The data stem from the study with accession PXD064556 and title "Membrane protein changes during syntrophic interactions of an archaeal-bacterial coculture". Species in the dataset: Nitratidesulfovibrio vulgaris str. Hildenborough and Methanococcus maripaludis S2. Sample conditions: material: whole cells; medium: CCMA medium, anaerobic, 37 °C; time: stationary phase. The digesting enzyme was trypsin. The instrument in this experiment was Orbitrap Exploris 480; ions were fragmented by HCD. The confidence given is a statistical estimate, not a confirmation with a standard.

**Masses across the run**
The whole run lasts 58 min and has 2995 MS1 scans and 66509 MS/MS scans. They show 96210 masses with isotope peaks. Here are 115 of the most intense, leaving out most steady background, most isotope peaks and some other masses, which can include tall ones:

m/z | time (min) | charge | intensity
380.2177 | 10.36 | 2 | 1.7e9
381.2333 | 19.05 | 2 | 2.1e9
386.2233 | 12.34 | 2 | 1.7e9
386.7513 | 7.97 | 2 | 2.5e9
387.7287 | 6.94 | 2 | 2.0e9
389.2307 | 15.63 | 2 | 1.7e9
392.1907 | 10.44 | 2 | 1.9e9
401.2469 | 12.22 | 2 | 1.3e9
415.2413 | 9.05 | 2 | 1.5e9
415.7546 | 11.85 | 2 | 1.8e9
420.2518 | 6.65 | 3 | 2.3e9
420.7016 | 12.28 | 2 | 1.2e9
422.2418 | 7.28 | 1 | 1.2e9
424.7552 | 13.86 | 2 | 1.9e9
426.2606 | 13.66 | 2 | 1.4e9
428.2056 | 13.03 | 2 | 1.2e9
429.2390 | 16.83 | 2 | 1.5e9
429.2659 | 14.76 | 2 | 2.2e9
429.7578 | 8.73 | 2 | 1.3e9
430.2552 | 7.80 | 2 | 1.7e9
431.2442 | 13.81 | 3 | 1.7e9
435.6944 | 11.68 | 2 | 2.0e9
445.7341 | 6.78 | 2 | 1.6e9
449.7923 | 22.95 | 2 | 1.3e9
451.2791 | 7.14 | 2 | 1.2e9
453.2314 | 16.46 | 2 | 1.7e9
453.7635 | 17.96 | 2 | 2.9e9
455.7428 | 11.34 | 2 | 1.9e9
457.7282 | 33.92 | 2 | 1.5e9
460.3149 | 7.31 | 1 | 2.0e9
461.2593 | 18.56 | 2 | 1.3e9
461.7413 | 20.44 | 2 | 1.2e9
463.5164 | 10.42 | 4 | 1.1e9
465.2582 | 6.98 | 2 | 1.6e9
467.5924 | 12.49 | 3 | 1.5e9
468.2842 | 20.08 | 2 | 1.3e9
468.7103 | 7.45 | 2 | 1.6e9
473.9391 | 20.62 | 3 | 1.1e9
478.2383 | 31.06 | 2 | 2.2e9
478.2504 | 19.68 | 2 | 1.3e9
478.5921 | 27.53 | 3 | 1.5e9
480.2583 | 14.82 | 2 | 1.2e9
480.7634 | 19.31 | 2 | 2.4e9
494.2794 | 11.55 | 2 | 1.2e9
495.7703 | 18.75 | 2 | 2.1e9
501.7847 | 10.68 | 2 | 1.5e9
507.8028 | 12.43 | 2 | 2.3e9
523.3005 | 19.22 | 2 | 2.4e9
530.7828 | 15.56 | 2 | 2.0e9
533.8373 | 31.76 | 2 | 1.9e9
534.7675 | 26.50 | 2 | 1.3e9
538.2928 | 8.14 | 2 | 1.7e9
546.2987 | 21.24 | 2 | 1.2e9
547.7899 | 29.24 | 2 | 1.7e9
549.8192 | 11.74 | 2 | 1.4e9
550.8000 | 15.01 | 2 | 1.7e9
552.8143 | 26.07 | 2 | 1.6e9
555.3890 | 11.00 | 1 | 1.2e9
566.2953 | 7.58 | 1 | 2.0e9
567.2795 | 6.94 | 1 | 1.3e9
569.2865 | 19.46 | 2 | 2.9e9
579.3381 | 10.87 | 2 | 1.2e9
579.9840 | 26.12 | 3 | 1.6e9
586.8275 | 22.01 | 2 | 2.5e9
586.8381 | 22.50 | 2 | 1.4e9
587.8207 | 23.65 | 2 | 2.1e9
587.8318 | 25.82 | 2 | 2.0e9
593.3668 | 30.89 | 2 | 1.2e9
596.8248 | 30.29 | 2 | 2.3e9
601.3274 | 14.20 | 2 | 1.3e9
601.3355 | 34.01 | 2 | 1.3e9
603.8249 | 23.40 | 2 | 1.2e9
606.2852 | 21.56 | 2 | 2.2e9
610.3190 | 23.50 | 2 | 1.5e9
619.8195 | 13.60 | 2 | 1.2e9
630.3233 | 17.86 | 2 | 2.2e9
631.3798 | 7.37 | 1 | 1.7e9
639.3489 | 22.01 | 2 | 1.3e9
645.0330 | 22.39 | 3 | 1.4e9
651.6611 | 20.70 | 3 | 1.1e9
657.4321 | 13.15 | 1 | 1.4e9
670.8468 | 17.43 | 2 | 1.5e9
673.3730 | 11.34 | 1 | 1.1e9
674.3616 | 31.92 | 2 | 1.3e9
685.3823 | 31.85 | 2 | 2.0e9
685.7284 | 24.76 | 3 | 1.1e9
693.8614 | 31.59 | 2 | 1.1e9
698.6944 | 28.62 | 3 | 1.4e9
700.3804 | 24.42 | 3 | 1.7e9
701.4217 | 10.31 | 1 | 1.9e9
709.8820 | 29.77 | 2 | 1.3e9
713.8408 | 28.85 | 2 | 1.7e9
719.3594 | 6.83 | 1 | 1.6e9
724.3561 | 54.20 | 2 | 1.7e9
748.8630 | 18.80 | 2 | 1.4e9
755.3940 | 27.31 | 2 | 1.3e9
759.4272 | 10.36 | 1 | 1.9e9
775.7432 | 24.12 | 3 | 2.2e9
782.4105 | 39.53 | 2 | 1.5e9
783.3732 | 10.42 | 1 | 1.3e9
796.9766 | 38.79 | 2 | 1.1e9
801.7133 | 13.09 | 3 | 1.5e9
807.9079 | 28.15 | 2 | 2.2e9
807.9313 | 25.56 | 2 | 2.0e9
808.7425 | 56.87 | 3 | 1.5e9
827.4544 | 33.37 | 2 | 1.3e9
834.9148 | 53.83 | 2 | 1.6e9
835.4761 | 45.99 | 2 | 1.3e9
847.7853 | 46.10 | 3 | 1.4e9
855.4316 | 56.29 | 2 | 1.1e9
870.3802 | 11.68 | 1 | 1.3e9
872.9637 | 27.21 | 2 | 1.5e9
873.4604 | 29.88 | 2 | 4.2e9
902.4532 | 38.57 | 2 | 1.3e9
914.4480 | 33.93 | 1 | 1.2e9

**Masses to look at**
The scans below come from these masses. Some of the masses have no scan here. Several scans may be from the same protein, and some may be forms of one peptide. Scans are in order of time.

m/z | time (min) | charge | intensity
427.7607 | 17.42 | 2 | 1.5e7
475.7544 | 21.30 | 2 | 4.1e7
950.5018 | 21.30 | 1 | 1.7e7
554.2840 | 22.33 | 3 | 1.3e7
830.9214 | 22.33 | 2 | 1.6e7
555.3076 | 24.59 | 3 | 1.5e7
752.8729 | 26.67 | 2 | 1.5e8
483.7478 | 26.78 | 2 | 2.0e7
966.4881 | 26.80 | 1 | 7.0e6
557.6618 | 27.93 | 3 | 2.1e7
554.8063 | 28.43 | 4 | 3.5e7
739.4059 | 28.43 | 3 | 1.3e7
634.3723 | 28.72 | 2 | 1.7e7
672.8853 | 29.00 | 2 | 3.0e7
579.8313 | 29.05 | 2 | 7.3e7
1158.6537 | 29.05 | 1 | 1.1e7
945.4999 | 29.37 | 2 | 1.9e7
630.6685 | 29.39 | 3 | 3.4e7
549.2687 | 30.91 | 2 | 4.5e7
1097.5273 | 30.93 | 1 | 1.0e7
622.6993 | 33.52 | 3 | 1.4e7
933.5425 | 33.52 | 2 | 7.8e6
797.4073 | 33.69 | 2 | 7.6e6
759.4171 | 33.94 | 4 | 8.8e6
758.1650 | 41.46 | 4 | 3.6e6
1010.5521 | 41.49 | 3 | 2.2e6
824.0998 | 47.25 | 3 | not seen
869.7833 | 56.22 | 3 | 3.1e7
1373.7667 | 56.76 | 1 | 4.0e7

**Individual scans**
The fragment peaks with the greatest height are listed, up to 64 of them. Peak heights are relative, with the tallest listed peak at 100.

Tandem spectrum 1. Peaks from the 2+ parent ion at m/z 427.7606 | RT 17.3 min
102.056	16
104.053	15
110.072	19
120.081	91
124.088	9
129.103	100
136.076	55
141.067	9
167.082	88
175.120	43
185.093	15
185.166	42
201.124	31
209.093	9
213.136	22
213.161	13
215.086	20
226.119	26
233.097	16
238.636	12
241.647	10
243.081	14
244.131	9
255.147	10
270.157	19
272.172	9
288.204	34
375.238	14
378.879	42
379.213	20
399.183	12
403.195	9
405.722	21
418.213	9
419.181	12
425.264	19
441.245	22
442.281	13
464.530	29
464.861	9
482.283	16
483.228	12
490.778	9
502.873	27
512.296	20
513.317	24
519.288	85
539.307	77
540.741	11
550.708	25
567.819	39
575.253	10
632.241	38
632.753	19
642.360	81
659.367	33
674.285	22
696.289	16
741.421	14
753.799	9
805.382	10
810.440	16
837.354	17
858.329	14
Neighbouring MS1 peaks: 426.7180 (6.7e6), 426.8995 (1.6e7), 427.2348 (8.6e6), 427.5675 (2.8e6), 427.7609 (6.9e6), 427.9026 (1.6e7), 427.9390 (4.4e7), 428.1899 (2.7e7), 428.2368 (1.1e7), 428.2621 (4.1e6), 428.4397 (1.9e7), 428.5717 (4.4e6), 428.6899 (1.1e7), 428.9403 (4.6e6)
Best match: LVEAGLPR, high, 99%
Source protein: UPF0173 metal-dependent hydrolase DVU_3308 (DVU_3308, Q725W7, Nitratidesulfovibrio vulgaris) (or a close relative)
Interpreted peaks: y1 175.120; y2 272.172; y4 442.281; y5 513.317; y6 642.360; y7 741.421; b2 213.161; y2-NH3 255.147; a2 185.166; imm. E 102.056

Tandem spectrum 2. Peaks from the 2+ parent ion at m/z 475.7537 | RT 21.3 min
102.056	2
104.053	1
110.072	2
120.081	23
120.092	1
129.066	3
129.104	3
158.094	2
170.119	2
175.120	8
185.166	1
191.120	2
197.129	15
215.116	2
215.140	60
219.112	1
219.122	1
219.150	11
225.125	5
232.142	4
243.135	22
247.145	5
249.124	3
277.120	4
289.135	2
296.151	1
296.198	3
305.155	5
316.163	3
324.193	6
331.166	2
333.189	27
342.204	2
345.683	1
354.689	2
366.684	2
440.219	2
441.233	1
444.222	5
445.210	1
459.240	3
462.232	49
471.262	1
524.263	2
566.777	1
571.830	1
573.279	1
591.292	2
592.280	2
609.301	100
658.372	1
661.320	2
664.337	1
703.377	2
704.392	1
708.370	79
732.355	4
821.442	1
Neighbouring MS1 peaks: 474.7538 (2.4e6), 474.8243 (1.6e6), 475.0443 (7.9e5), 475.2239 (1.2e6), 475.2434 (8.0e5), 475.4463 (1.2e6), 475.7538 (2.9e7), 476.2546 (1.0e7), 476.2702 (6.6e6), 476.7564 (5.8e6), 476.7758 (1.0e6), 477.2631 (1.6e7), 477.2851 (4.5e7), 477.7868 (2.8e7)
Best match: EIVFETGR, high, 99%
Source protein: Polyribonucleotide nucleotidyltransferase (pnp, Q72ER6, Nitratidesulfovibrio vulgaris)
Interpreted peaks: y1 175.120; y2 232.142; y3 333.189; y4 462.232; y5 609.301; y5^2 305.155; y6 708.370; y6^2 354.689; b2 243.135; b3 342.204; y1-NH3 158.094; y2-NH3 215.116; y3-NH3 316.163; y4-H2O 444.222; y4-NH3 445.210; y5-H2O 591.292; y5-NH3 592.280; y5-H2O^2 296.151; y6-H2O^2 345.683; b2-H2O 225.125; b3-H2O 324.193; b4-H2O 471.262; a1 102.056; a2 215.140; int(VF-CO) 219.150; int(VF) 247.145; int(FE-CO) 249.124; int(FE) 277.120; imm. F 120.081

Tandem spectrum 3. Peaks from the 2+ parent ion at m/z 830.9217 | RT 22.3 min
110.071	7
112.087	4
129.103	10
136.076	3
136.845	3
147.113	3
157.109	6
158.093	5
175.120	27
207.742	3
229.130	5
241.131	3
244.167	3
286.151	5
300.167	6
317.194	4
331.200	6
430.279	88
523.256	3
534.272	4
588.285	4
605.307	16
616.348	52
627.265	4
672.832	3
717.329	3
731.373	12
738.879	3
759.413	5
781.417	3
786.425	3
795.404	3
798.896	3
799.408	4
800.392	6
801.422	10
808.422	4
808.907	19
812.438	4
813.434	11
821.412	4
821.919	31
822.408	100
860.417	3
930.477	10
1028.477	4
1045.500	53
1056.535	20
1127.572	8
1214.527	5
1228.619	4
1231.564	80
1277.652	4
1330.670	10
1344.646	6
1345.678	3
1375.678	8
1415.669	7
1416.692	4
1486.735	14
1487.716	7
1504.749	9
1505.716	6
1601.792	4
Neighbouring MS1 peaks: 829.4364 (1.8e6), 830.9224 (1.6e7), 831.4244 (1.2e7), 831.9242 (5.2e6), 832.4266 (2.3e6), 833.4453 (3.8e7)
Best match: REFTAPVEDADLAAR, high, 99%
Source protein: Polyribonucleotide nucleotidyltransferase (pnp, Q72ER6, Nitratidesulfovibrio vulgaris)
Interpreted peaks: y1 175.120; y3 317.194; y4 430.279; y6 616.348; y7 731.373; y8 860.417; y10 1056.535; y11 1127.572; y12 1228.619; y13 1375.678; y14 1504.749; b2 286.151; b4 534.272; b5 605.307; b7 801.422; b8 930.477; b9 1045.500; b9^2 523.256; b11 1231.564; b12 1344.646; b12^2 672.832; b13 1415.669; b14 1486.735; y1-H2O 157.109; y1-NH3 158.093; y2-NH3 229.130; y3-NH3 300.167; y14-NH3 1487.716; b5-NH3 588.285; b9-NH3 1028.477; b11-NH3 1214.527; parent-H2O^2 821.919; parent-NH3^2 822.408; int(PVEDAD) 627.265; imm. R-NH3 112.087

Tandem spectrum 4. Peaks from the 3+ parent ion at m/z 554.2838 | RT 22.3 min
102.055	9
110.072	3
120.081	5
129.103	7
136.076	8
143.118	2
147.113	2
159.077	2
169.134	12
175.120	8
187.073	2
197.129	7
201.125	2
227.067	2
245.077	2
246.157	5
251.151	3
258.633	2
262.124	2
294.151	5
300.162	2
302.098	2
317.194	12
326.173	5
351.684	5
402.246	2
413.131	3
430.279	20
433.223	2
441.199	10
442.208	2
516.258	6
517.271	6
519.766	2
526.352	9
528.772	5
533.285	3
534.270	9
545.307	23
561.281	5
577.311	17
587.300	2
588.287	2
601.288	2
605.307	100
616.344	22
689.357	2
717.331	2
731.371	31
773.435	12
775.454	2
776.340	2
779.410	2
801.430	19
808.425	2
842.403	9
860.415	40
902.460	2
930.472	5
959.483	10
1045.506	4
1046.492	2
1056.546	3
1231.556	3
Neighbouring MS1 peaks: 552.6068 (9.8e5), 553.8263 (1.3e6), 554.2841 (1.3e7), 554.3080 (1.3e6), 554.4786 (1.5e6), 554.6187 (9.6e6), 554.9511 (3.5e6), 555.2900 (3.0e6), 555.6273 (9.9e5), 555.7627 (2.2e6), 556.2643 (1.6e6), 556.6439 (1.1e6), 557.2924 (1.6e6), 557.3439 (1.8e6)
Same neutral mass as scan 3, at another charge and at about the same time. Recurring here: that scan's b11, y1, y3, y4, y6, y7, y8 and y10.
Best match: REFTAPVEDADLAAR, high, 99%
Source protein: Polyribonucleotide nucleotidyltransferase (pnp, Q72ER6, Nitratidesulfovibrio vulgaris)
Interpreted peaks: y1 175.120; y2 246.157; y3 317.194; y4 430.279; y5 545.307; y6 616.344; y7 731.371; y8 860.415; y9 959.483; y10 1056.546; y10^2 528.772; b3 433.223; b4 534.270; b5 605.307; b6^2 351.684; b7 801.430; b8 930.472; b9 1045.506; b11 1231.556; y8-H2O 842.403; y10-H2O^2 519.766; b4-H2O 516.258; b4-H2O^2 258.633; b5-H2O 587.300; b5-H2O^2 294.151; a5 577.311; a7 773.435; int(DA-CO) 159.077; int(PV-CO) 169.134; int(DA) 187.073; int(PV) 197.129; int(ED-H2O) 227.067; int(ED) 245.077; int(DAD) 302.098; int(PVE) 326.173; int(PVED) 441.199; imm. E 102.055; imm. F 120.081

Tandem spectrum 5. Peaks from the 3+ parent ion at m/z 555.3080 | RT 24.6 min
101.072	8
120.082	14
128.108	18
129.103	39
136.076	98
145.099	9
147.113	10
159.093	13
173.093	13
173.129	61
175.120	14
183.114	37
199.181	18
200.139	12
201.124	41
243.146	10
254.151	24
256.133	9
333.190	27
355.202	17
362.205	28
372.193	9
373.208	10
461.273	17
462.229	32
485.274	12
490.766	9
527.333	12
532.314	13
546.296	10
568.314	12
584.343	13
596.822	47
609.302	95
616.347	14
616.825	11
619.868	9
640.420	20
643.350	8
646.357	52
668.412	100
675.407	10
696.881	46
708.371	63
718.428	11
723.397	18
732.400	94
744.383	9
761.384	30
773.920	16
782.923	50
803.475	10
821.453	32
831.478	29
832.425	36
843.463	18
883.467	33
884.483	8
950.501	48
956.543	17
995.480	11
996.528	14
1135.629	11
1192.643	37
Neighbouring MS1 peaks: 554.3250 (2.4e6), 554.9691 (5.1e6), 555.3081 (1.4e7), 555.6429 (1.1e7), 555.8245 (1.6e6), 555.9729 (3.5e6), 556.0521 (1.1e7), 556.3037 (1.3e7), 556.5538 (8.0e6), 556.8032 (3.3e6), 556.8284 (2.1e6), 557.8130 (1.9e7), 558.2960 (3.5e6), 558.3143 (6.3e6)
Relative to scan 2, the neutral mass is about 713.41 Da heavier. The peaks in common include that scan's y1, y3, y4, y5 and y6. Shifted by that mass: that scan's b2 to 956.543 (b10 here).
Best match: VTATVGGKEIVFETGR, high, 99%
Source protein: Polyribonucleotide nucleotidyltransferase (pnp, Q72ER6, Nitratidesulfovibrio vulgaris)
Interpreted peaks: y1 175.120; y3 333.190; y4 462.229; y5 609.302; y6 708.371; y7 821.453; y8 950.501; y10 1135.629; y10^2 568.314; y11 1192.643; y11^2 596.822; y12^2 646.357; y13^2 696.881; y14^2 732.400; y15^2 782.923; b2 201.124; b4 373.208; b9 843.463; b10 956.543; y14-H2O^2 723.397; y15-H2O^2 773.920; b2-H2O 183.114; b3-H2O 254.151; b4-H2O 355.202; a2 173.129; int(TA-CO) 145.099; int(TA) 173.093; int(GGK) 243.146; imm. F 120.082

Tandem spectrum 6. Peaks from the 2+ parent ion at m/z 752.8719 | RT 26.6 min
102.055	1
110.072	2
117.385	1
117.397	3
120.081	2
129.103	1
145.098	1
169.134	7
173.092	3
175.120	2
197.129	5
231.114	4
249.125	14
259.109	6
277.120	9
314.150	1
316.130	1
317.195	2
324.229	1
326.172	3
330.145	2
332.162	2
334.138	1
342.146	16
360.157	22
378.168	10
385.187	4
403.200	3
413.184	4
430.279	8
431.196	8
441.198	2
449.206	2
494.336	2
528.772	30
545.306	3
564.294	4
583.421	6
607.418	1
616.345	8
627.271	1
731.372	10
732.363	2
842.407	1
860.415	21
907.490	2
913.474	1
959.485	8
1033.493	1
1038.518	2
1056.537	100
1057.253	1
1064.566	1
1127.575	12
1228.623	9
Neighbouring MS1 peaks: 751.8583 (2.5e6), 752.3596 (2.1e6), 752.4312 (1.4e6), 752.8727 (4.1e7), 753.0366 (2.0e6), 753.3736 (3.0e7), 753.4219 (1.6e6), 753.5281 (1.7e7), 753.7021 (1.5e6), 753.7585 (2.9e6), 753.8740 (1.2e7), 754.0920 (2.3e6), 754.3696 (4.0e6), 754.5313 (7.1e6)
Compared with scan 3, this peptide measures about 156.10 Da lighter. Recurring here: that scan's y3, y4, y6, y7, y8, y10, y11 and y12. Shifted by that mass: that scan's b4 to 378.168 (b3 here), b5 to 449.206 (b4 here).
Best match: EFTAPVEDADLAAR, high, 99%
Source protein: Polyribonucleotide nucleotidyltransferase (pnp, Q72ER6, Nitratidesulfovibrio vulgaris)
Interpreted peaks: y1 175.120; y3 317.195; y4 430.279; y5 545.306; y6 616.345; y7 731.372; y8 860.415; y9 959.485; y10 1056.537; y10^2 528.772; y11 1127.575; y11^2 564.294; y12 1228.623; b2 277.120; b3 378.168; b4 449.206; y8-H2O 842.407; y10-H2O 1038.518; b2-H2O 259.109; b3-H2O 360.157; b4-H2O 431.196; a1 102.055; a2 249.125; int(TA-CO) 145.098; int(PV-CO) 169.134; int(TA) 173.092; int(PV) 197.129; int(PVE) 326.172; int(PVED) 441.198; imm. F 120.081

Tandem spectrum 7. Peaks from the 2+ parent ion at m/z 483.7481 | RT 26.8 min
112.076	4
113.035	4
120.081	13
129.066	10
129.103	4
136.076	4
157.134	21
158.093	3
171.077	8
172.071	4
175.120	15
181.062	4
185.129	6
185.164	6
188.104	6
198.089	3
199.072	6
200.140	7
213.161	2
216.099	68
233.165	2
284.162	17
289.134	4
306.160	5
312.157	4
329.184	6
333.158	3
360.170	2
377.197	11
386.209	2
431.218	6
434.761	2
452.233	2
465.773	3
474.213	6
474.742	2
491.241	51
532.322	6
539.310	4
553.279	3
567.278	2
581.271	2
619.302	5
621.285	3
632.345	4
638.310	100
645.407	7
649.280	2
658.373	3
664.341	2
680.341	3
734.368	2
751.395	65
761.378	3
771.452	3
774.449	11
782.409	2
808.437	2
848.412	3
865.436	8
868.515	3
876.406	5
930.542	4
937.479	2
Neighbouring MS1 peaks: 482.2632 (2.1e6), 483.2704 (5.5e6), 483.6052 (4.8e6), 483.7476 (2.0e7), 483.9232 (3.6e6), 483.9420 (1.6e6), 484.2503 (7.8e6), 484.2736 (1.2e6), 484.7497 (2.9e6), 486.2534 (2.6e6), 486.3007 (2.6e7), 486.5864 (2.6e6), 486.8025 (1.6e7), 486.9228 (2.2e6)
Best match: TNIFNAMR, high, 99%
Source protein: Polyribonucleotide nucleotidyltransferase (pnp, Q72ER6, Nitratidesulfovibrio vulgaris)
Interpreted peaks: y1 175.120; y2 306.160; y3 377.197; y4 491.241; y5 638.310; y6 751.395; y7 865.436; b2 216.099; b3 329.184; y1-NH3 158.093; y2-NH3 289.134; y3-NH3 360.170; y4-NH3 474.213; y5-NH3 621.285; y6-NH3 734.368; y7-NH3 848.412; b2-H2O 198.089; b2-NH3 199.072; b3-NH3 312.157; a2 188.104; parent-H2O^2 474.742; int(FNA) 333.158; imm. F 120.081

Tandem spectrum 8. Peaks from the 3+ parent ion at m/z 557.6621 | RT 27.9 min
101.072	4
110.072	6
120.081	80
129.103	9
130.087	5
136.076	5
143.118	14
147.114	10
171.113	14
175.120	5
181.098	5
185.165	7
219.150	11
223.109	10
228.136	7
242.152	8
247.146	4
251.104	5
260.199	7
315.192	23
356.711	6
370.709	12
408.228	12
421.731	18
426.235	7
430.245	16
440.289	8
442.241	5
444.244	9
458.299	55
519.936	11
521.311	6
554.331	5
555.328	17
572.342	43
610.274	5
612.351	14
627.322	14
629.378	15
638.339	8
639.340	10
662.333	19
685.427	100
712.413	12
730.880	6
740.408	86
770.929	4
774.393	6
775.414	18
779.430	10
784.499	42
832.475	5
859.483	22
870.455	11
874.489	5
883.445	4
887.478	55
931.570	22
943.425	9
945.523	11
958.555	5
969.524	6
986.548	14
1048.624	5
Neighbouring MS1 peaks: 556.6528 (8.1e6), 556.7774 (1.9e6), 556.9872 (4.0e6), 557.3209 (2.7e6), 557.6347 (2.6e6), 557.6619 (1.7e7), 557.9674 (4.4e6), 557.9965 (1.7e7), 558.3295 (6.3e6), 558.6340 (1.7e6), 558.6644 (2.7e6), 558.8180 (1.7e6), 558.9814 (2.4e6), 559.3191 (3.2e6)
Best match: IGRIDGQFVINPTIK, high, 99%
Source protein: Polyribonucleotide nucleotidyltransferase (pnp, Q72ER6, Nitratidesulfovibrio vulgaris)
Interpreted peaks: y1 147.114; y2 260.199; y4 458.299; y5 572.342; y6 685.427; y7 784.499; y8 931.570; b2 171.113; b5 555.328; b6 612.351; b7 740.408; b7^2 370.709; b8 887.478; b8^2 444.244; b9 986.548; y1-H2O 129.103; y1-NH3 130.087; y4-H2O 440.289; y5-H2O 554.331; y9-H2O^2 521.311; y14-NH3^2 770.929; b8-NH3 870.455; b9-NH3 969.524; a2 143.118; a7 712.413; a8 859.483; a9 958.555; int(FV-CO) 219.150; int(IN) 228.136; int(FV) 247.146; int(INPT) 426.235; int(GRID) 442.241; imm. Q 101.072; imm. F 120.081

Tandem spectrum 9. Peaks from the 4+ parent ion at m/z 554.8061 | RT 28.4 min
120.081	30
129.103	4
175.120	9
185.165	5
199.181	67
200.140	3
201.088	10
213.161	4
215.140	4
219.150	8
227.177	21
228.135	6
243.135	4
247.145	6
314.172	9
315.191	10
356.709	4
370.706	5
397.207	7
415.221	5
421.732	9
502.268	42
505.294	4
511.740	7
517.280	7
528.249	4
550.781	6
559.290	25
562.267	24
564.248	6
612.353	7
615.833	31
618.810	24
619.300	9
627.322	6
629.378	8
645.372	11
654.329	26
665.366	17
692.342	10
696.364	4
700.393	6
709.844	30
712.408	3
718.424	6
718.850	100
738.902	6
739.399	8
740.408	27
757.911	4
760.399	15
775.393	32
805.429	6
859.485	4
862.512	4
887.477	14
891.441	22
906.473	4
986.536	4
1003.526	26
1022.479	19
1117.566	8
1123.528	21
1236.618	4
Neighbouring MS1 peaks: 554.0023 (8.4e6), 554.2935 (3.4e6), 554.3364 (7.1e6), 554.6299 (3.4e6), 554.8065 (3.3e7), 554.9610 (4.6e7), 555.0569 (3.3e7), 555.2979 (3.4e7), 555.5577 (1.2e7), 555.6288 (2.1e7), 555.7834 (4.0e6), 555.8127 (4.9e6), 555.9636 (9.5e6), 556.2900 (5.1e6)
Against scan 8, the neutral mass is about 545.23 Da heavier. Recurring here: scan 8's b6, b7, b7^2, b8 and b9. Moved by the same mass: scan 8's y1 to 692.342 (y5 here), y2 to 805.429 (y6 here), y4 to 1003.526 (y8 here), y5 to 1117.566 (y9 here).
Best match: IGRIDGQFVINPTIKEMER, high, 99%
Source protein: Polyribonucleotide nucleotidyltransferase (pnp, Q72ER6, Nitratidesulfovibrio vulgaris)
Interpreted peaks: y1 175.120; y4 564.248; y5 692.342; y6 805.429; y7 906.473; y8 1003.526; y8^2 502.268; y9 1117.566; y9^2 559.290; y10^2 615.833; y11^2 665.366; y12^2 738.902; b6 612.353; b7 740.408; b7^2 370.706; b8 887.477; b9 986.536; y9-NH3^2 550.781; a7 712.408; a8 859.485; parent^3 739.399; imm. F 120.081

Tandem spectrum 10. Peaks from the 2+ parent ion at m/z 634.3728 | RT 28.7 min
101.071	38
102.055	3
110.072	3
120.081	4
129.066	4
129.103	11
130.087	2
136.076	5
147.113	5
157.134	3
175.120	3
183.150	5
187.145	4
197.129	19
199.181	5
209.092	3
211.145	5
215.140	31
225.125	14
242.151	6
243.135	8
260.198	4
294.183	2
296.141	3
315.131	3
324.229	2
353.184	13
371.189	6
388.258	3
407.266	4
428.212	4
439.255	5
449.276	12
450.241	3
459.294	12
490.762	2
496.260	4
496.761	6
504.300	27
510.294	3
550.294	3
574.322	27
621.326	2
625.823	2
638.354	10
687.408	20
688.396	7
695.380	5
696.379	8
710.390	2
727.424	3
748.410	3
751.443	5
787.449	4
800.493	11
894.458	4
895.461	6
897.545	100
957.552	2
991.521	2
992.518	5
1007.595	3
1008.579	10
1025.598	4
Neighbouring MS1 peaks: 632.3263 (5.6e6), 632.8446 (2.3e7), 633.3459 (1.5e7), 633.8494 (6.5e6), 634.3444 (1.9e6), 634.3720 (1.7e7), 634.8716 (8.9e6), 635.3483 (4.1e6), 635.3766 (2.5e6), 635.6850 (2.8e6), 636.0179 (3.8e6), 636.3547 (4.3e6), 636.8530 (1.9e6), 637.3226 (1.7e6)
Best match: EIQPLIDAQLK, high, 99%
Source protein: Polyribonucleotide nucleotidyltransferase (pnp, Q72ER6, Nitratidesulfovibrio vulgaris)
Interpreted peaks: y1 147.113; y2 260.198; y3 388.258; y4 459.294; y5 574.322; y6 687.408; y7 800.493; y8 897.545; y8^2 449.276; y9 1025.598; b2 243.135; y1-H2O 129.103; y1-NH3 130.087; y9-H2O 1007.595; y9-NH3 1008.579; y9-H2O^2 504.300; b2-H2O 225.125; b3-H2O 353.184; b4-H2O 450.241; b9-NH3 991.521; a1 102.055; a2 215.140; int(PL-CO) 183.150; int(PL) 211.145; int(IQ) 242.151; int(DAQ) 315.131; int(PLI) 324.229; int(PLID) 439.255; int(PLIDA) 510.294; int(PLIDAQ) 638.354; imm. Q 101.071

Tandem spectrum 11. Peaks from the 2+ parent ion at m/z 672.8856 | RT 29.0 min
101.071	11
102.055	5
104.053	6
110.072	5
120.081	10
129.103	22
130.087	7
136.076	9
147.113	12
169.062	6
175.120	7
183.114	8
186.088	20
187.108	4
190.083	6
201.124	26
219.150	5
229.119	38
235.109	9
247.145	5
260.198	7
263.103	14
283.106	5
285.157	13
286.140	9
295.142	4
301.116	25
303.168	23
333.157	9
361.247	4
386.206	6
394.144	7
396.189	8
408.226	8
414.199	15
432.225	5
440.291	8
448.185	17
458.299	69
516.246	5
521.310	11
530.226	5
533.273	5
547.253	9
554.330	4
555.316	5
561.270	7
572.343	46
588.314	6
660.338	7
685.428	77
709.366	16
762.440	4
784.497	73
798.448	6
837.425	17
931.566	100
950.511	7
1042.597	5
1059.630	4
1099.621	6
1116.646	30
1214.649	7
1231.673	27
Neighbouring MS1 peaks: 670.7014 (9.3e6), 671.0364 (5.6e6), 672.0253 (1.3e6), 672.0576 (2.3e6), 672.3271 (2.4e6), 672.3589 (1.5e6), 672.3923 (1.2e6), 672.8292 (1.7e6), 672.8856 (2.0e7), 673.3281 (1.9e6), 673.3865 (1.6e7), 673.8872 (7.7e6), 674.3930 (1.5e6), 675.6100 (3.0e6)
Relative to scan 8, the neutral mass is about 326.21 Da lighter. The peaks in common include scan 8's y1, y2, y4, y5, y6, y7 and y8. Shifted by that mass: that scan's b5 to 229.119 (b2 here), b6 to 286.140 (b3 here), b7 to 414.199 (b4 here), b8 to 561.270 (b5 here), b9 to 660.338 (b6 here).
Best match: IDGQFVINPTIK, high, 99%
Source protein: Polyribonucleotide nucleotidyltransferase (pnp, Q72ER6, Nitratidesulfovibrio vulgaris)
Interpreted peaks: y1 147.113; y2 260.198; y3 361.247; y4 458.299; y5 572.343; y6 685.428; y7 784.497; y8 931.566; y9 1059.630; y10 1116.646; y11 1231.673; b2 229.119; b3 286.140; b4 414.199; b5 561.270; b6 660.338; y1-H2O 129.103; y1-NH3 130.087; y4-H2O 440.291; y5-H2O 554.330; y5-NH3 555.316; y9-NH3 1042.597; y9-H2O^2 521.310; y10-NH3 1099.621; y11-NH3 1214.649; b4-H2O 396.189; a2 201.124; a4 386.206; a5 533.273; int(GQ) 186.088; int(FV-CO) 219.150; int(FV) 247.145; int(DGQ) 301.116; int(GQF) 333.157; int(GQFV) 432.225; int(DGQF) 448.185; imm. Q 101.071; imm. F 120.081

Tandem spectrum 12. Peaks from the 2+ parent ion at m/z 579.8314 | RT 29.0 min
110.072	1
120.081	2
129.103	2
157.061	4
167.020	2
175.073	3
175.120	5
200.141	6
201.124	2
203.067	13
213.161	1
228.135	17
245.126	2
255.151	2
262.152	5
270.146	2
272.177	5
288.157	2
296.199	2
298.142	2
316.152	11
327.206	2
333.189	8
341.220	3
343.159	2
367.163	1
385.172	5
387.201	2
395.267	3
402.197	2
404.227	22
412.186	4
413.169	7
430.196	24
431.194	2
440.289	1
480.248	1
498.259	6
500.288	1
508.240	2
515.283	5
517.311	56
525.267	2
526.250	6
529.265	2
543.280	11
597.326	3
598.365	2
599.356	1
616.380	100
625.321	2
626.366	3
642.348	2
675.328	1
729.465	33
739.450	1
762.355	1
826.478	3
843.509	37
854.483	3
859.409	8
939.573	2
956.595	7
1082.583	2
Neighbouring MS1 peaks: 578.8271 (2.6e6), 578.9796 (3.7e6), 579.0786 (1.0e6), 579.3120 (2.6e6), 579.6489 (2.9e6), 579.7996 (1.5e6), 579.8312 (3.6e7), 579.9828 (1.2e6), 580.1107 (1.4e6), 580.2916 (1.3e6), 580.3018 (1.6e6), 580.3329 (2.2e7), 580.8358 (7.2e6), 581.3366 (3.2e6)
Best match: SDLNIVLAASR, high, 99%
Source protein: Polyribonucleotide nucleotidyltransferase (pnp, Q72ER6, Nitratidesulfovibrio vulgaris)
Interpreted peaks: y1 175.120; y2 262.152; y3 333.189; y4 404.227; y5 517.311; y6 616.380; y7 729.465; y8 843.509; y9 956.595; b2 203.067; b3 316.152; b4 430.196; b5 543.280; b6 642.348; b8 826.478; y2-NH3 245.126; y4-NH3 387.201; y5-NH3 500.288; y6-H2O 598.365; y6-NH3 599.356; y9-NH3 939.573; b3-H2O 298.142; b4-H2O 412.186; b4-NH3 413.169; b5-H2O 525.267; b5-NH3 526.250; b6-NH3 625.321; a2 175.073; a3 288.157; a4 402.197; a5 515.283; int(LN-CO) 200.141; int(IV) 213.161; int(LN) 228.135; int(NIV) 327.206; int(LNI) 341.220; int(LNIV) 440.289

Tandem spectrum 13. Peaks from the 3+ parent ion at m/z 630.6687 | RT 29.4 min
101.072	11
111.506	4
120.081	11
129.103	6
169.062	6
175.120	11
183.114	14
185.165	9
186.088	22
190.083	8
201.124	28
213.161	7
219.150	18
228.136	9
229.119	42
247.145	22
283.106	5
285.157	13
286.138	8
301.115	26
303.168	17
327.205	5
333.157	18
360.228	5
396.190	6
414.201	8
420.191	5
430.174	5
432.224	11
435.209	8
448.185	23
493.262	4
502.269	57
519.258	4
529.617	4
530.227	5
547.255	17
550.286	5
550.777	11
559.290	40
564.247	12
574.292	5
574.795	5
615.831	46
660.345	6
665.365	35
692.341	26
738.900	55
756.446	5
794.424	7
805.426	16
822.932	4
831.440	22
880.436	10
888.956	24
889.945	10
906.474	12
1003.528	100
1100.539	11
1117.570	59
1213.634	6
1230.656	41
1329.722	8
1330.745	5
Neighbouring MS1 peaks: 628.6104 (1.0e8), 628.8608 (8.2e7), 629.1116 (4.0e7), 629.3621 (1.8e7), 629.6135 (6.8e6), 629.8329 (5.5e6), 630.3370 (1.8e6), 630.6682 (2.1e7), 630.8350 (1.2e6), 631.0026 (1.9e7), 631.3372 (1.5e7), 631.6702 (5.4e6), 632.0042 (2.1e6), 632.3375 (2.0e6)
Against scan 9, this peptide measures about 326.21 Da lighter. The peaks in common include that scan's y7, y8, y8^2, y9, y9^2, y10^2, y11^2 and y12^2. Moved by the same mass: that scan's b6 to 286.138 (b3 here), b7 to 414.201 (b4 here).
Best match: IDGQFVINPTIKEMER, high, 99%
Source protein: Polyribonucleotide nucleotidyltransferase (pnp, Q72ER6, Nitratidesulfovibrio vulgaris)
Interpreted peaks: y1 175.120; y4 564.247; y5 692.341; y6 805.426; y7 906.474; y8 1003.528; y8^2 502.269; y9 1117.570; y9^2 559.290; y10 1230.656; y10^2 615.831; y11 1329.722; y11^2 665.365; y12^2 738.900; y14^2 831.440; y15^2 888.956; b2 229.119; b3 286.138; b4 414.201; y8-H2O^2 493.262; y9-NH3 1100.539; y9-H2O^2 550.286; y9-NH3^2 550.777; y10-NH3 1213.634; y13-NH3^2 794.424; y14-NH3^2 822.932; y15-NH3^2 880.436; b4-H2O 396.190; a2 201.124; int(VI-CO) 185.165; int(GQ) 186.088; int(VI) 213.161; int(FV-CO) 219.150; int(IN) 228.136; int(FV) 247.145; int(DGQ) 301.115; int(VIN) 327.205; int(GQF) 333.157; int(FVI) 360.228; int(GQFV) 432.224; int(DGQF) 448.185; imm. Q 101.072; imm. F 120.081

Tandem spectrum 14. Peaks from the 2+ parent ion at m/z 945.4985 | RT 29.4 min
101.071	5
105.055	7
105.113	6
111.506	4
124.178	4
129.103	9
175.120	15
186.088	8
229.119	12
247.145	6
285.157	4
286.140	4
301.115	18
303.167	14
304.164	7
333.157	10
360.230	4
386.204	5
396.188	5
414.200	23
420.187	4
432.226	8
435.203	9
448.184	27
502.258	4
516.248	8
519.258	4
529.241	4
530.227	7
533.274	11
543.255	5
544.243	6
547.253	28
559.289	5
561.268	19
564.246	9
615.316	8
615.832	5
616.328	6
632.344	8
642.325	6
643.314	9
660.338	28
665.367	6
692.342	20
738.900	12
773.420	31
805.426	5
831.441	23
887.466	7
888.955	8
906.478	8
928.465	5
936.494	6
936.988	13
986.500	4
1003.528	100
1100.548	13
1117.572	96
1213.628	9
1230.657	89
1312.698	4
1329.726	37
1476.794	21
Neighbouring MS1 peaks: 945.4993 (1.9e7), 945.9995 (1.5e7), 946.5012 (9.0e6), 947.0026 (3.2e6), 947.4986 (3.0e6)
The same neutral mass as scan 13, in a different charge state and at about the same time. Shared peaks include that scan's y9^2, y10, y10^2, y11, y11^2, y12^2, y14^2 and y15^2.
Best match: IDGQFVINPTIKEMER, high, 99%
Source protein: Polyribonucleotide nucleotidyltransferase (pnp, Q72ER6, Nitratidesulfovibrio vulgaris)
Interpreted peaks: y1 175.120; y2 304.164; y3 435.203; y4 564.246; y5 692.342; y6 805.426; y7 906.478; y8 1003.528; y9 1117.572; y9^2 559.289; y10 1230.657; y10^2 615.832; y11 1329.726; y11^2 665.367; y12 1476.794; y12^2 738.900; y14^2 831.441; y15^2 888.955; b2 229.119; b3 286.140; b4 414.200; b5 561.268; b6 660.338; b7 773.420; b8 887.466; y8-NH3 986.500; y9-NH3 1100.548; y10-NH3 1213.628; y11-NH3 1312.698; b4-H2O 396.188; b5-H2O 543.255; b5-NH3 544.243; b6-H2O 642.325; b6-NH3 643.314; a4 386.204; a5 533.274; a6 632.344; parent-H2O^2 936.494; parent-NH3^2 936.988; int(GQ) 186.088; int(FV) 247.145; int(DGQ) 301.115; int(GQF) 333.157; int(FVI) 360.230; int(GQFV) 432.226; int(DGQF) 448.184; imm. Q 101.071; y10^2 isotope 616.328

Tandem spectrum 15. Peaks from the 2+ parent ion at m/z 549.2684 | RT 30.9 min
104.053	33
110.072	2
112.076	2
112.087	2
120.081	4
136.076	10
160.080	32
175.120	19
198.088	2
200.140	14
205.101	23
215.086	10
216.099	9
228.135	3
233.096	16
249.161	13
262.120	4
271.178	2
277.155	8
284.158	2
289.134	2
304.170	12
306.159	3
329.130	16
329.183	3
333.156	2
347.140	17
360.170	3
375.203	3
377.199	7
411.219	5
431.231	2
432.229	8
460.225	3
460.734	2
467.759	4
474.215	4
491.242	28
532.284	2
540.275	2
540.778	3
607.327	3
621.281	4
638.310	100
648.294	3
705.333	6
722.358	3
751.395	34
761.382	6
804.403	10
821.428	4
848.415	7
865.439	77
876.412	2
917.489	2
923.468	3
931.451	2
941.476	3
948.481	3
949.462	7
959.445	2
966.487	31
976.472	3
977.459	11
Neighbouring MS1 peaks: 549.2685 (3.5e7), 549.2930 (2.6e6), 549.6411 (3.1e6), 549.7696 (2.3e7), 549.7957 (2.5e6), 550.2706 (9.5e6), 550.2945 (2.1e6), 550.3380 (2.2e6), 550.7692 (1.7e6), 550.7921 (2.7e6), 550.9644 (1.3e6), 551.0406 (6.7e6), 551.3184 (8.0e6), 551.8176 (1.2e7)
Relative to scan 7, this peptide measures about 131.04 Da heavier. Recurring here: that scan's y1, y2, y3, y4, y5, y6 and y7. Shifted by that mass: that scan's b2 to 347.140 (b3 here), b3 to 460.225 (b4 here).
Best match: MTNIFNAMR, high, 99%
Source protein: Polyribonucleotide nucleotidyltransferase (pnp, Q72ER6, Nitratidesulfovibrio vulgaris)
Interpreted peaks: y1 175.120; y2 306.159; y3 377.199; y4 491.242; y5 638.310; y6 751.395; y7 865.439; y8 966.487; b2 233.096; b3 347.140; b4 460.225; y2-NH3 289.134; y3-NH3 360.170; y4-NH3 474.215; y5-NH3 621.281; y7-NH3 848.415; y8-H2O 948.481; y8-NH3 949.462; b2-H2O 215.086; b3-H2O 329.130; a2 205.101; a4 432.229; int(TN-H2O) 198.088; int(NI-CO) 200.140; int(TN) 216.099; int(NI) 228.135; int(FN) 262.120; int(TNI) 329.183; int(FNA) 333.156; int(NIF) 375.203; imm. M 104.053; imm. R-NH3 112.087; imm. F 120.081

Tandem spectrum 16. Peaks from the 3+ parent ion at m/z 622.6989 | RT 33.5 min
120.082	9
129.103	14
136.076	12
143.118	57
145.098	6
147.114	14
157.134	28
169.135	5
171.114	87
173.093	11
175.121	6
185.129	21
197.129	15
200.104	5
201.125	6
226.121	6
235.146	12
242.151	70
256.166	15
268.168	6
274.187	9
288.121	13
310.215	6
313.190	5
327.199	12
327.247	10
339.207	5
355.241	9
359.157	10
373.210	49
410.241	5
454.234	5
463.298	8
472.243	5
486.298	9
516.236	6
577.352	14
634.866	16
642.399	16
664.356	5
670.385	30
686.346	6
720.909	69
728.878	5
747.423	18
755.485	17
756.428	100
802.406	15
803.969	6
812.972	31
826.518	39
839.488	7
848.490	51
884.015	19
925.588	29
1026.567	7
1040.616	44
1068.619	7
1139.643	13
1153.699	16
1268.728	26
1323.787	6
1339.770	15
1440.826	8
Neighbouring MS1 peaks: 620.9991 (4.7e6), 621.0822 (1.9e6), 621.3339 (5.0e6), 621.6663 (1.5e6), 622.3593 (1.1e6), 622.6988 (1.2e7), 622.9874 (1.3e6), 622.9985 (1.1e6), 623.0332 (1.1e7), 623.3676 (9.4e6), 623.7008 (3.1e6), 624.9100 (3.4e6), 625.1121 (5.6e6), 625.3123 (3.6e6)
Best match: VAALATADLDVALRIPEK, high, 99%
Source protein: Polyribonucleotide nucleotidyltransferase (pnp, Q72ER6, Nitratidesulfovibrio vulgaris)
Interpreted peaks: y1 147.114; y3 373.210; y4 486.298; y5 642.399; y6 755.485; y7 826.518; y8 925.588; y8^2 463.298; y9 1040.616; y10 1153.699; y10^2 577.352; y11 1268.728; y11^2 634.866; y12 1339.770; y12^2 670.385; y13 1440.826; y13^2 720.909; y14^2 756.428; y15^2 812.972; y16^2 848.490; y17^2 884.015; b2 171.114; b3 242.151; y1-H2O 129.103; y5-NH3^2 313.190; y14-H2O^2 747.423; y15-H2O^2 803.969; y16-H2O^2 839.488; a2 143.118; int(AT-CO) 145.098; int(AL-CO) 157.134; int(AT) 173.093; int(AL) 185.129; int(AAL) 256.166; int(TAD) 288.121; int(ATAD) 359.157

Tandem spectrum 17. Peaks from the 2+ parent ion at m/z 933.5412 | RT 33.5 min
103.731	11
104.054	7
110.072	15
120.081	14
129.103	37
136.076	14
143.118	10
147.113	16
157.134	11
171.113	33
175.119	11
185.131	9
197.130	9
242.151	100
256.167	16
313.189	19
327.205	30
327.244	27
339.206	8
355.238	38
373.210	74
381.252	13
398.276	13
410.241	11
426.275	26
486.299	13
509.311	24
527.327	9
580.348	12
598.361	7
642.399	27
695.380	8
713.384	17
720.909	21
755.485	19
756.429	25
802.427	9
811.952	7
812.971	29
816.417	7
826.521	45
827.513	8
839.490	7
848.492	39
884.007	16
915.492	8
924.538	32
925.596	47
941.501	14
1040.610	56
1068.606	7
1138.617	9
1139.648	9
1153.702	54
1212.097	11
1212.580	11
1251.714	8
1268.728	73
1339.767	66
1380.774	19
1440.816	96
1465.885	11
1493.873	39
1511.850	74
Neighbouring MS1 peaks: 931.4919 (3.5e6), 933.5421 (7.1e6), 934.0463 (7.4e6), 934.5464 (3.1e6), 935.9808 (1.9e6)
The same neutral mass as scan 16, in a different charge state and at about the same time. The peaks in common include scan 16's y11, y12, y13, y13^2, y14^2, y15^2, y16^2 and y17^2.
Best match: VAALATADLDVALRIPEK, high, 99%
Source protein: Polyribonucleotide nucleotidyltransferase (pnp, Q72ER6, Nitratidesulfovibrio vulgaris)
Interpreted peaks: y1 147.113; y3 373.210; y4 486.299; y5 642.399; y6 755.485; y7 826.521; y8 925.596; y9 1040.610; y10 1153.702; y11 1268.728; y12 1339.767; y13 1440.816; y13^2 720.909; y14 1511.850; y14^2 756.429; y15^2 812.971; y16^2 848.492; y17^2 884.007; b2 171.113; b3 242.151; b4 355.238; b5 426.275; b6 527.327; b7 598.361; b8 713.384; b10 941.501; b14 1380.774; b15 1493.873; y1-H2O 129.103; y11-NH3 1251.714; y16-H2O^2 839.490; b6-H2O 509.311; b7-H2O 580.348; b8-H2O 695.380; a2 143.118; a4 327.244; a5 398.276; a15 1465.885; parent-H2O^2 924.538; int(AL-CO) 157.134; int(AL) 185.131; int(AAL) 256.167; int(AALA) 327.205

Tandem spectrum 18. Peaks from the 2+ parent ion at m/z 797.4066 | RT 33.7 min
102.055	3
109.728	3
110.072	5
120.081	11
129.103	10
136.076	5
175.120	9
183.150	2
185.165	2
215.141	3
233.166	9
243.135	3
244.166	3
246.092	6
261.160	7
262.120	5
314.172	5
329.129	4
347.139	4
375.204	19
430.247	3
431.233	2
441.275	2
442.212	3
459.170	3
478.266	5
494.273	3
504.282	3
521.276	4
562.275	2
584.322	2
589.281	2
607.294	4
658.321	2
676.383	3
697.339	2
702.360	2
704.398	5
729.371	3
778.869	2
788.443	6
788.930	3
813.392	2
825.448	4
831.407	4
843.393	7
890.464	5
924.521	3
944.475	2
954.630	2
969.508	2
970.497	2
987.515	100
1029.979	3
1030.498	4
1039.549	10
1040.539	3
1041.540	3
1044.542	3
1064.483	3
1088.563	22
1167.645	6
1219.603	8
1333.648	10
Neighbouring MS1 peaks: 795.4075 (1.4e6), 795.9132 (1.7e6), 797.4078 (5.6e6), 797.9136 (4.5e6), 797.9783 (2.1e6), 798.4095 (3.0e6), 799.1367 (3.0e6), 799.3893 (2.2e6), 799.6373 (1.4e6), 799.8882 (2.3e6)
Best match: LFNMTPGESLTLDR, high, 99%
Source protein: UPF0173 metal-dependent hydrolase DVU_3308 (DVU_3308, Q725W7, Nitratidesulfovibrio vulgaris) (or a close relative)
Interpreted peaks: y1 175.120; y4 504.282; y6 704.398; y8 890.464; y9 987.515; y10 1088.563; y11 1219.603; y12 1333.648; b2 261.160; b3 375.204; b5 607.294; y9-H2O 969.508; y9-NH3 970.497; y12-H2O^2 658.321; b5-H2O 589.281; a2 233.166; int(LT) 215.141; int(NM) 246.092; int(FN) 262.120; int(NMT-H2O) 329.129; int(NMT) 347.139; imm. E 102.055; imm. F 120.081

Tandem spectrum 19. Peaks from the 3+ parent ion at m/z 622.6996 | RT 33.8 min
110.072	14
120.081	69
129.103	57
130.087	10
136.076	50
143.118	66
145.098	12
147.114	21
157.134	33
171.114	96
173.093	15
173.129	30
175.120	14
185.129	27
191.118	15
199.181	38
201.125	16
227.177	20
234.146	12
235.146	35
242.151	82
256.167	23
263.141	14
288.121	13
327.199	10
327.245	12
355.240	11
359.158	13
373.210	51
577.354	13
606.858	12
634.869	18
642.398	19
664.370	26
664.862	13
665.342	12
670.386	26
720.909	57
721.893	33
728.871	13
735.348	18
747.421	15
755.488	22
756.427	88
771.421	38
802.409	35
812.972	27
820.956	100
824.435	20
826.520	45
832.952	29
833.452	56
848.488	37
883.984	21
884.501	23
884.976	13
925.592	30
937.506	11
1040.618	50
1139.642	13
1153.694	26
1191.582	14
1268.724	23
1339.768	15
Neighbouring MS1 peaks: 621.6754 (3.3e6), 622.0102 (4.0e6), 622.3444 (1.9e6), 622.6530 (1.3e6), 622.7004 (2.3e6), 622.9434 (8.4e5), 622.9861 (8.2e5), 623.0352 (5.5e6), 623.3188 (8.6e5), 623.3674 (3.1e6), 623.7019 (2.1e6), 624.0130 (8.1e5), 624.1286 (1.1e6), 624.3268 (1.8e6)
The same precursor as scan 16 and at about the same time. Recurring here: scan 16's y11, y11^2, y12, y12^2, y13^2, y14^2, y15^2 and y16^2.
Best match: VAALATADLDVALRIPEK, high, 99%
Source protein: Polyribonucleotide nucleotidyltransferase (pnp, Q72ER6, Nitratidesulfovibrio vulgaris)
Interpreted peaks: y1 147.114; y3 373.210; y5 642.398; y6 755.488; y7 826.520; y8 925.592; y9 1040.618; y10 1153.694; y10^2 577.354; y11 1268.724; y11^2 634.869; y12 1339.768; y12^2 670.386; y13^2 720.909; y14^2 756.427; y15^2 812.972; y16^2 848.488; b2 171.114; b3 242.151; b4 355.240; y1-H2O 129.103; y1-NH3 130.087; y14-H2O^2 747.421; a2 143.118; int(AT-CO) 145.098; int(AL-CO) 157.134; int(AT) 173.093; int(AL) 185.129; int(AAL) 256.167; int(TAD) 288.121; int(ATAD) 359.158

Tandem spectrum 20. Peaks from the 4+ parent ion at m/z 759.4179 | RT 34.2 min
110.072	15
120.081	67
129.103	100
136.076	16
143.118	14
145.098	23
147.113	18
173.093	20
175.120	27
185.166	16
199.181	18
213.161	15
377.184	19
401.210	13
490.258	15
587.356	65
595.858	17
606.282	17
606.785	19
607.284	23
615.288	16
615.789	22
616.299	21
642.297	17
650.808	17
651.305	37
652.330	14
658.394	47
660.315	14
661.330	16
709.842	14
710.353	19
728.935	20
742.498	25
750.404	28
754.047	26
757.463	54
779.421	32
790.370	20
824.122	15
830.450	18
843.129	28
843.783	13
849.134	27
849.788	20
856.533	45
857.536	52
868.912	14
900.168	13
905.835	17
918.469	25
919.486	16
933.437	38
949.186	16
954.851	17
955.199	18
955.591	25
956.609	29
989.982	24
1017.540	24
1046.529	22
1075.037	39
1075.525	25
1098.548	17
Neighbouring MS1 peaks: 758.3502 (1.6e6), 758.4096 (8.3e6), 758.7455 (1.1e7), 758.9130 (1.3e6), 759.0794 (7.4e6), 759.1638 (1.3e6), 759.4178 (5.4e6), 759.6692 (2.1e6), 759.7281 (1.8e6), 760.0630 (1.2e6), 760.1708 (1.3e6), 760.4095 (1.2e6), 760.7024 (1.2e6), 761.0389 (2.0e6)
Best match: no peptide assigned

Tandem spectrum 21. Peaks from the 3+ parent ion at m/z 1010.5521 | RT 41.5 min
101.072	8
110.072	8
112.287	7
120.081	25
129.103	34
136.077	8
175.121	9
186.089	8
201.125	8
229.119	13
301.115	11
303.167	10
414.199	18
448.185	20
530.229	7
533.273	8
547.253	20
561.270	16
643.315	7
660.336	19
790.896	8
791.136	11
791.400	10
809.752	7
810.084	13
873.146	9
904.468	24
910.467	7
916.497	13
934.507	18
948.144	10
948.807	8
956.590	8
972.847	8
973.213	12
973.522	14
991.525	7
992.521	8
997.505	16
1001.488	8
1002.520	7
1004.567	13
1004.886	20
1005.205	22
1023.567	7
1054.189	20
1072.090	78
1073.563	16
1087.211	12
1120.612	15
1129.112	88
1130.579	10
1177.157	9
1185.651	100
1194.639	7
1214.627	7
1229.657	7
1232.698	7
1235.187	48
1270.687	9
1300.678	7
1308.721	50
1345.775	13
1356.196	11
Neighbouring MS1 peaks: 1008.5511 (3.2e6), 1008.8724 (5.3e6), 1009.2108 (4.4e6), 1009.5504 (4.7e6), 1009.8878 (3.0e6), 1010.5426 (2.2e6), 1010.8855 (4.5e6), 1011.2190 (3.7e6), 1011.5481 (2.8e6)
Relative to scan 13, this peptide measures about 1139.65 Da heavier. Shared peaks include that scan's b2, b4 and y1. Shifted by that mass, divided by the ion's charge: scan 13's y8^2 to 1072.090 (y19^2 here), y9^2 to 1129.112 (y20^2 here), y10^2 to 1185.651 (y21^2 here), y11^2 to 1235.187 (y22^2 here), y12^2 to 1308.721 (y23^2 here).
Best match: IDGQFVINPTIKEMERSDLNIVLAASR, fairly high, 90%
Source protein: Polyribonucleotide nucleotidyltransferase (pnp, Q72ER6, Nitratidesulfovibrio vulgaris)
Interpreted peaks: y1 175.121; y9 956.590; y16^2 916.497; y18^2 1023.567; y19^2 1072.090; y20^2 1129.112; y21^2 1185.651; y22^2 1235.187; y23^2 1308.721; y25^3 934.507; y26^3 972.847; b2 229.119; b4 414.199; b5 561.270; b6 660.336; y20-NH3^2 1120.612; y21-NH3^2 1177.157; b6-NH3 643.315; a2 201.125; a5 533.273; parent-NH3^3 1004.886; int(GQ) 186.089; int(DGQ) 301.115; int(DGQF) 448.185; imm. Q 101.072; imm. F 120.081

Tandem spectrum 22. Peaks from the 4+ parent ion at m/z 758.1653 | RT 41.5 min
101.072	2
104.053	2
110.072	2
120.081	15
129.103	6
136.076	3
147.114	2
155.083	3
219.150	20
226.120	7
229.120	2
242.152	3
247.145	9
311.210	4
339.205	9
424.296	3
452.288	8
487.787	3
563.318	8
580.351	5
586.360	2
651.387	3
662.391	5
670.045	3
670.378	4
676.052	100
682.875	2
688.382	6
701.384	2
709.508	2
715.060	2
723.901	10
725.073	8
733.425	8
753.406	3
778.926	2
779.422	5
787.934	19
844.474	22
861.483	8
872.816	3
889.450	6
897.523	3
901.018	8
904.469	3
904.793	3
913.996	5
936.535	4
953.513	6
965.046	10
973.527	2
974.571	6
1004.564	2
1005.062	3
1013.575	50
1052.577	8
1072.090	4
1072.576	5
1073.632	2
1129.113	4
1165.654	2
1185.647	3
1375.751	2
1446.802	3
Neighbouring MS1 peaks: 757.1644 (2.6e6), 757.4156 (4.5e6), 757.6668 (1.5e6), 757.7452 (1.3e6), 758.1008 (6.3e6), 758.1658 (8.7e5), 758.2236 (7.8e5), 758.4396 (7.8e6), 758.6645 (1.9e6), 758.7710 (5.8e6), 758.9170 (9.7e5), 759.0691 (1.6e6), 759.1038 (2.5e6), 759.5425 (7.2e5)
The same neutral mass as scan 21, at another charge and at about the same time. Recurring here: that scan's b2, y19^2, y20^2 and y21^2.
Best match: IDGQFVINPTIKEMERSDLNIVLAASR, low, 60% / none of these, low, 40%
Source protein: Polyribonucleotide nucleotidyltransferase (pnp, Q72ER6, Nitratidesulfovibrio vulgaris), if the peptide is right
Interpreted peaks: y14^2 787.934; y19^2 1072.090; y19^3 715.060; y20^2 1129.113; y21^2 1185.647; y23^3 872.816; b2 229.120; y14-H2O^2 778.926; y14-NH3^2 779.422; b25-H2O^2 1375.751; imm. Q 101.072; imm. M 104.053; imm. F 120.081
Looks chimeric with: VFPGALLQASSGAVLQAVSKNSK, 3+, precursor 758.10. Ions: y1 147.114; b2 247.145; y5 563.318; y6 662.391; y7 733.425; y8 861.483; b9 897.523; y9 974.571; y10 1073.632; y15 1446.802

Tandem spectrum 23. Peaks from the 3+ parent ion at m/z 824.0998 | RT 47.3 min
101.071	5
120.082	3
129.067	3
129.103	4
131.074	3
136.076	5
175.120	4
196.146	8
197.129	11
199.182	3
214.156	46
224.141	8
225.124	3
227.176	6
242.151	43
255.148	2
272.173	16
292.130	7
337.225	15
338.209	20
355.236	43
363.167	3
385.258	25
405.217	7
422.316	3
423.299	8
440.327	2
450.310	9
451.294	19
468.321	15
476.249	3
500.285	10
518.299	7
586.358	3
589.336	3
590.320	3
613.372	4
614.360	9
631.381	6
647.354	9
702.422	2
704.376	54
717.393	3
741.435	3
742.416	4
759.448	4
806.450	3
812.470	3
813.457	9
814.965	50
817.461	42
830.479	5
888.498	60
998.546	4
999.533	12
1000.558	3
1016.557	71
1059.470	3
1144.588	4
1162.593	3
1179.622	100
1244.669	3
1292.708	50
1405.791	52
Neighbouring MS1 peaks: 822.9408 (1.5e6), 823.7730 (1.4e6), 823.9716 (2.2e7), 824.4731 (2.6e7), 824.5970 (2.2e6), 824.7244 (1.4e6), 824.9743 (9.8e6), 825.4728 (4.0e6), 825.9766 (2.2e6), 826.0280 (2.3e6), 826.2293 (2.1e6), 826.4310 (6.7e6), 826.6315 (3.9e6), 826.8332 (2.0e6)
Best match: unassigned
Part of the spectrum fits: QILLYQALGFDLPR, 2+, precursor 823.97. Ions: y1 175.120; b2 242.151; y2 272.173; b3 355.236; y3 385.258; b4 468.321; y4 500.285; b5 631.381; y5 647.354; y6 704.376; y7 817.461; b7 830.479; y8 888.498; y9 1016.557; y10 1179.622; y11 1292.708; y12 1405.791

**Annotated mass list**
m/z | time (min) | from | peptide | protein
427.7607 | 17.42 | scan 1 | LVEAGLPR | DVU_3308 (or a close relative)
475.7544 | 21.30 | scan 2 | EIVFETGR | pnp
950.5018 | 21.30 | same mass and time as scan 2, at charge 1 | EIVFETGR | pnp
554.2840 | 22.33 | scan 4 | REFTAPVEDADLAAR | pnp
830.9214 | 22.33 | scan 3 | REFTAPVEDADLAAR | pnp
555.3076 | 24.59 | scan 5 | VTATVGGKEIVFETGR | pnp
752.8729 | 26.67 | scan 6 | EFTAPVEDADLAAR | pnp
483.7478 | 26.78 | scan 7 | TNIFNAMR | pnp
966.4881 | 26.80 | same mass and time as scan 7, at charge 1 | TNIFNAMR | pnp
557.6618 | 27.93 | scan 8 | IGRIDGQFVINPTIK | pnp
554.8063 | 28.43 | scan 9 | IGRIDGQFVINPTIKEMER | pnp
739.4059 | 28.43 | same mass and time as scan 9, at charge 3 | IGRIDGQFVINPTIKEMER | pnp
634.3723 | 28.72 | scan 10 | EIQPLIDAQLK | pnp
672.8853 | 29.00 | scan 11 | IDGQFVINPTIK | pnp
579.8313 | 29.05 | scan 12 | SDLNIVLAASR | pnp
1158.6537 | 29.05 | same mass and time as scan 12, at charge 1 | SDLNIVLAASR | pnp
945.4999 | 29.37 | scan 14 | IDGQFVINPTIKEMER | pnp
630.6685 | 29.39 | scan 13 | IDGQFVINPTIKEMER | pnp
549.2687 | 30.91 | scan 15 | MTNIFNAMR | pnp
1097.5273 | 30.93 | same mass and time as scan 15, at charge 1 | MTNIFNAMR | pnp
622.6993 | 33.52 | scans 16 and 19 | VAALATADLDVALRIPEK | pnp
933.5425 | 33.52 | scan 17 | VAALATADLDVALRIPEK | pnp
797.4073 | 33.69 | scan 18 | LFNMTPGESLTLDR | DVU_3308 (or a close relative)
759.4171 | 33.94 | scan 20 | unknown | -
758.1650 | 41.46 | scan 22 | IDGQFVINPTIKEMERSDLNIVLAASR (uncertain) | pnp, if the peptide is right
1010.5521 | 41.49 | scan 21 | IDGQFVINPTIKEMERSDLNIVLAASR | pnp
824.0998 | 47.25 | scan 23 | unknown | -
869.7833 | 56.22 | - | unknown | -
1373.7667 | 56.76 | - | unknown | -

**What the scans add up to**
- Scans 1 and 18: 2 peptides of UPF0173 metal-dependent hydrolase DVU_3308 (DVU_3308, Q725W7, Nitratidesulfovibrio vulgaris). These scans cover residues 81-88 and 219-232 of its 239 residues. Each could also come from a close relative.
- Scans 2, 3, 4, 5, 6, 7, 8, 9, 10, 11, 12, 13, 14, 15, 16, 17, 19 and 21: 14 peptides of Polyribonucleotide nucleotidyltransferase (pnp, Q72ER6, Nitratidesulfovibrio vulgaris). These scans cover residues 1-25, 157-186, 214-224 and 234-266 of its 760 residues. Scan 22 may belong here too.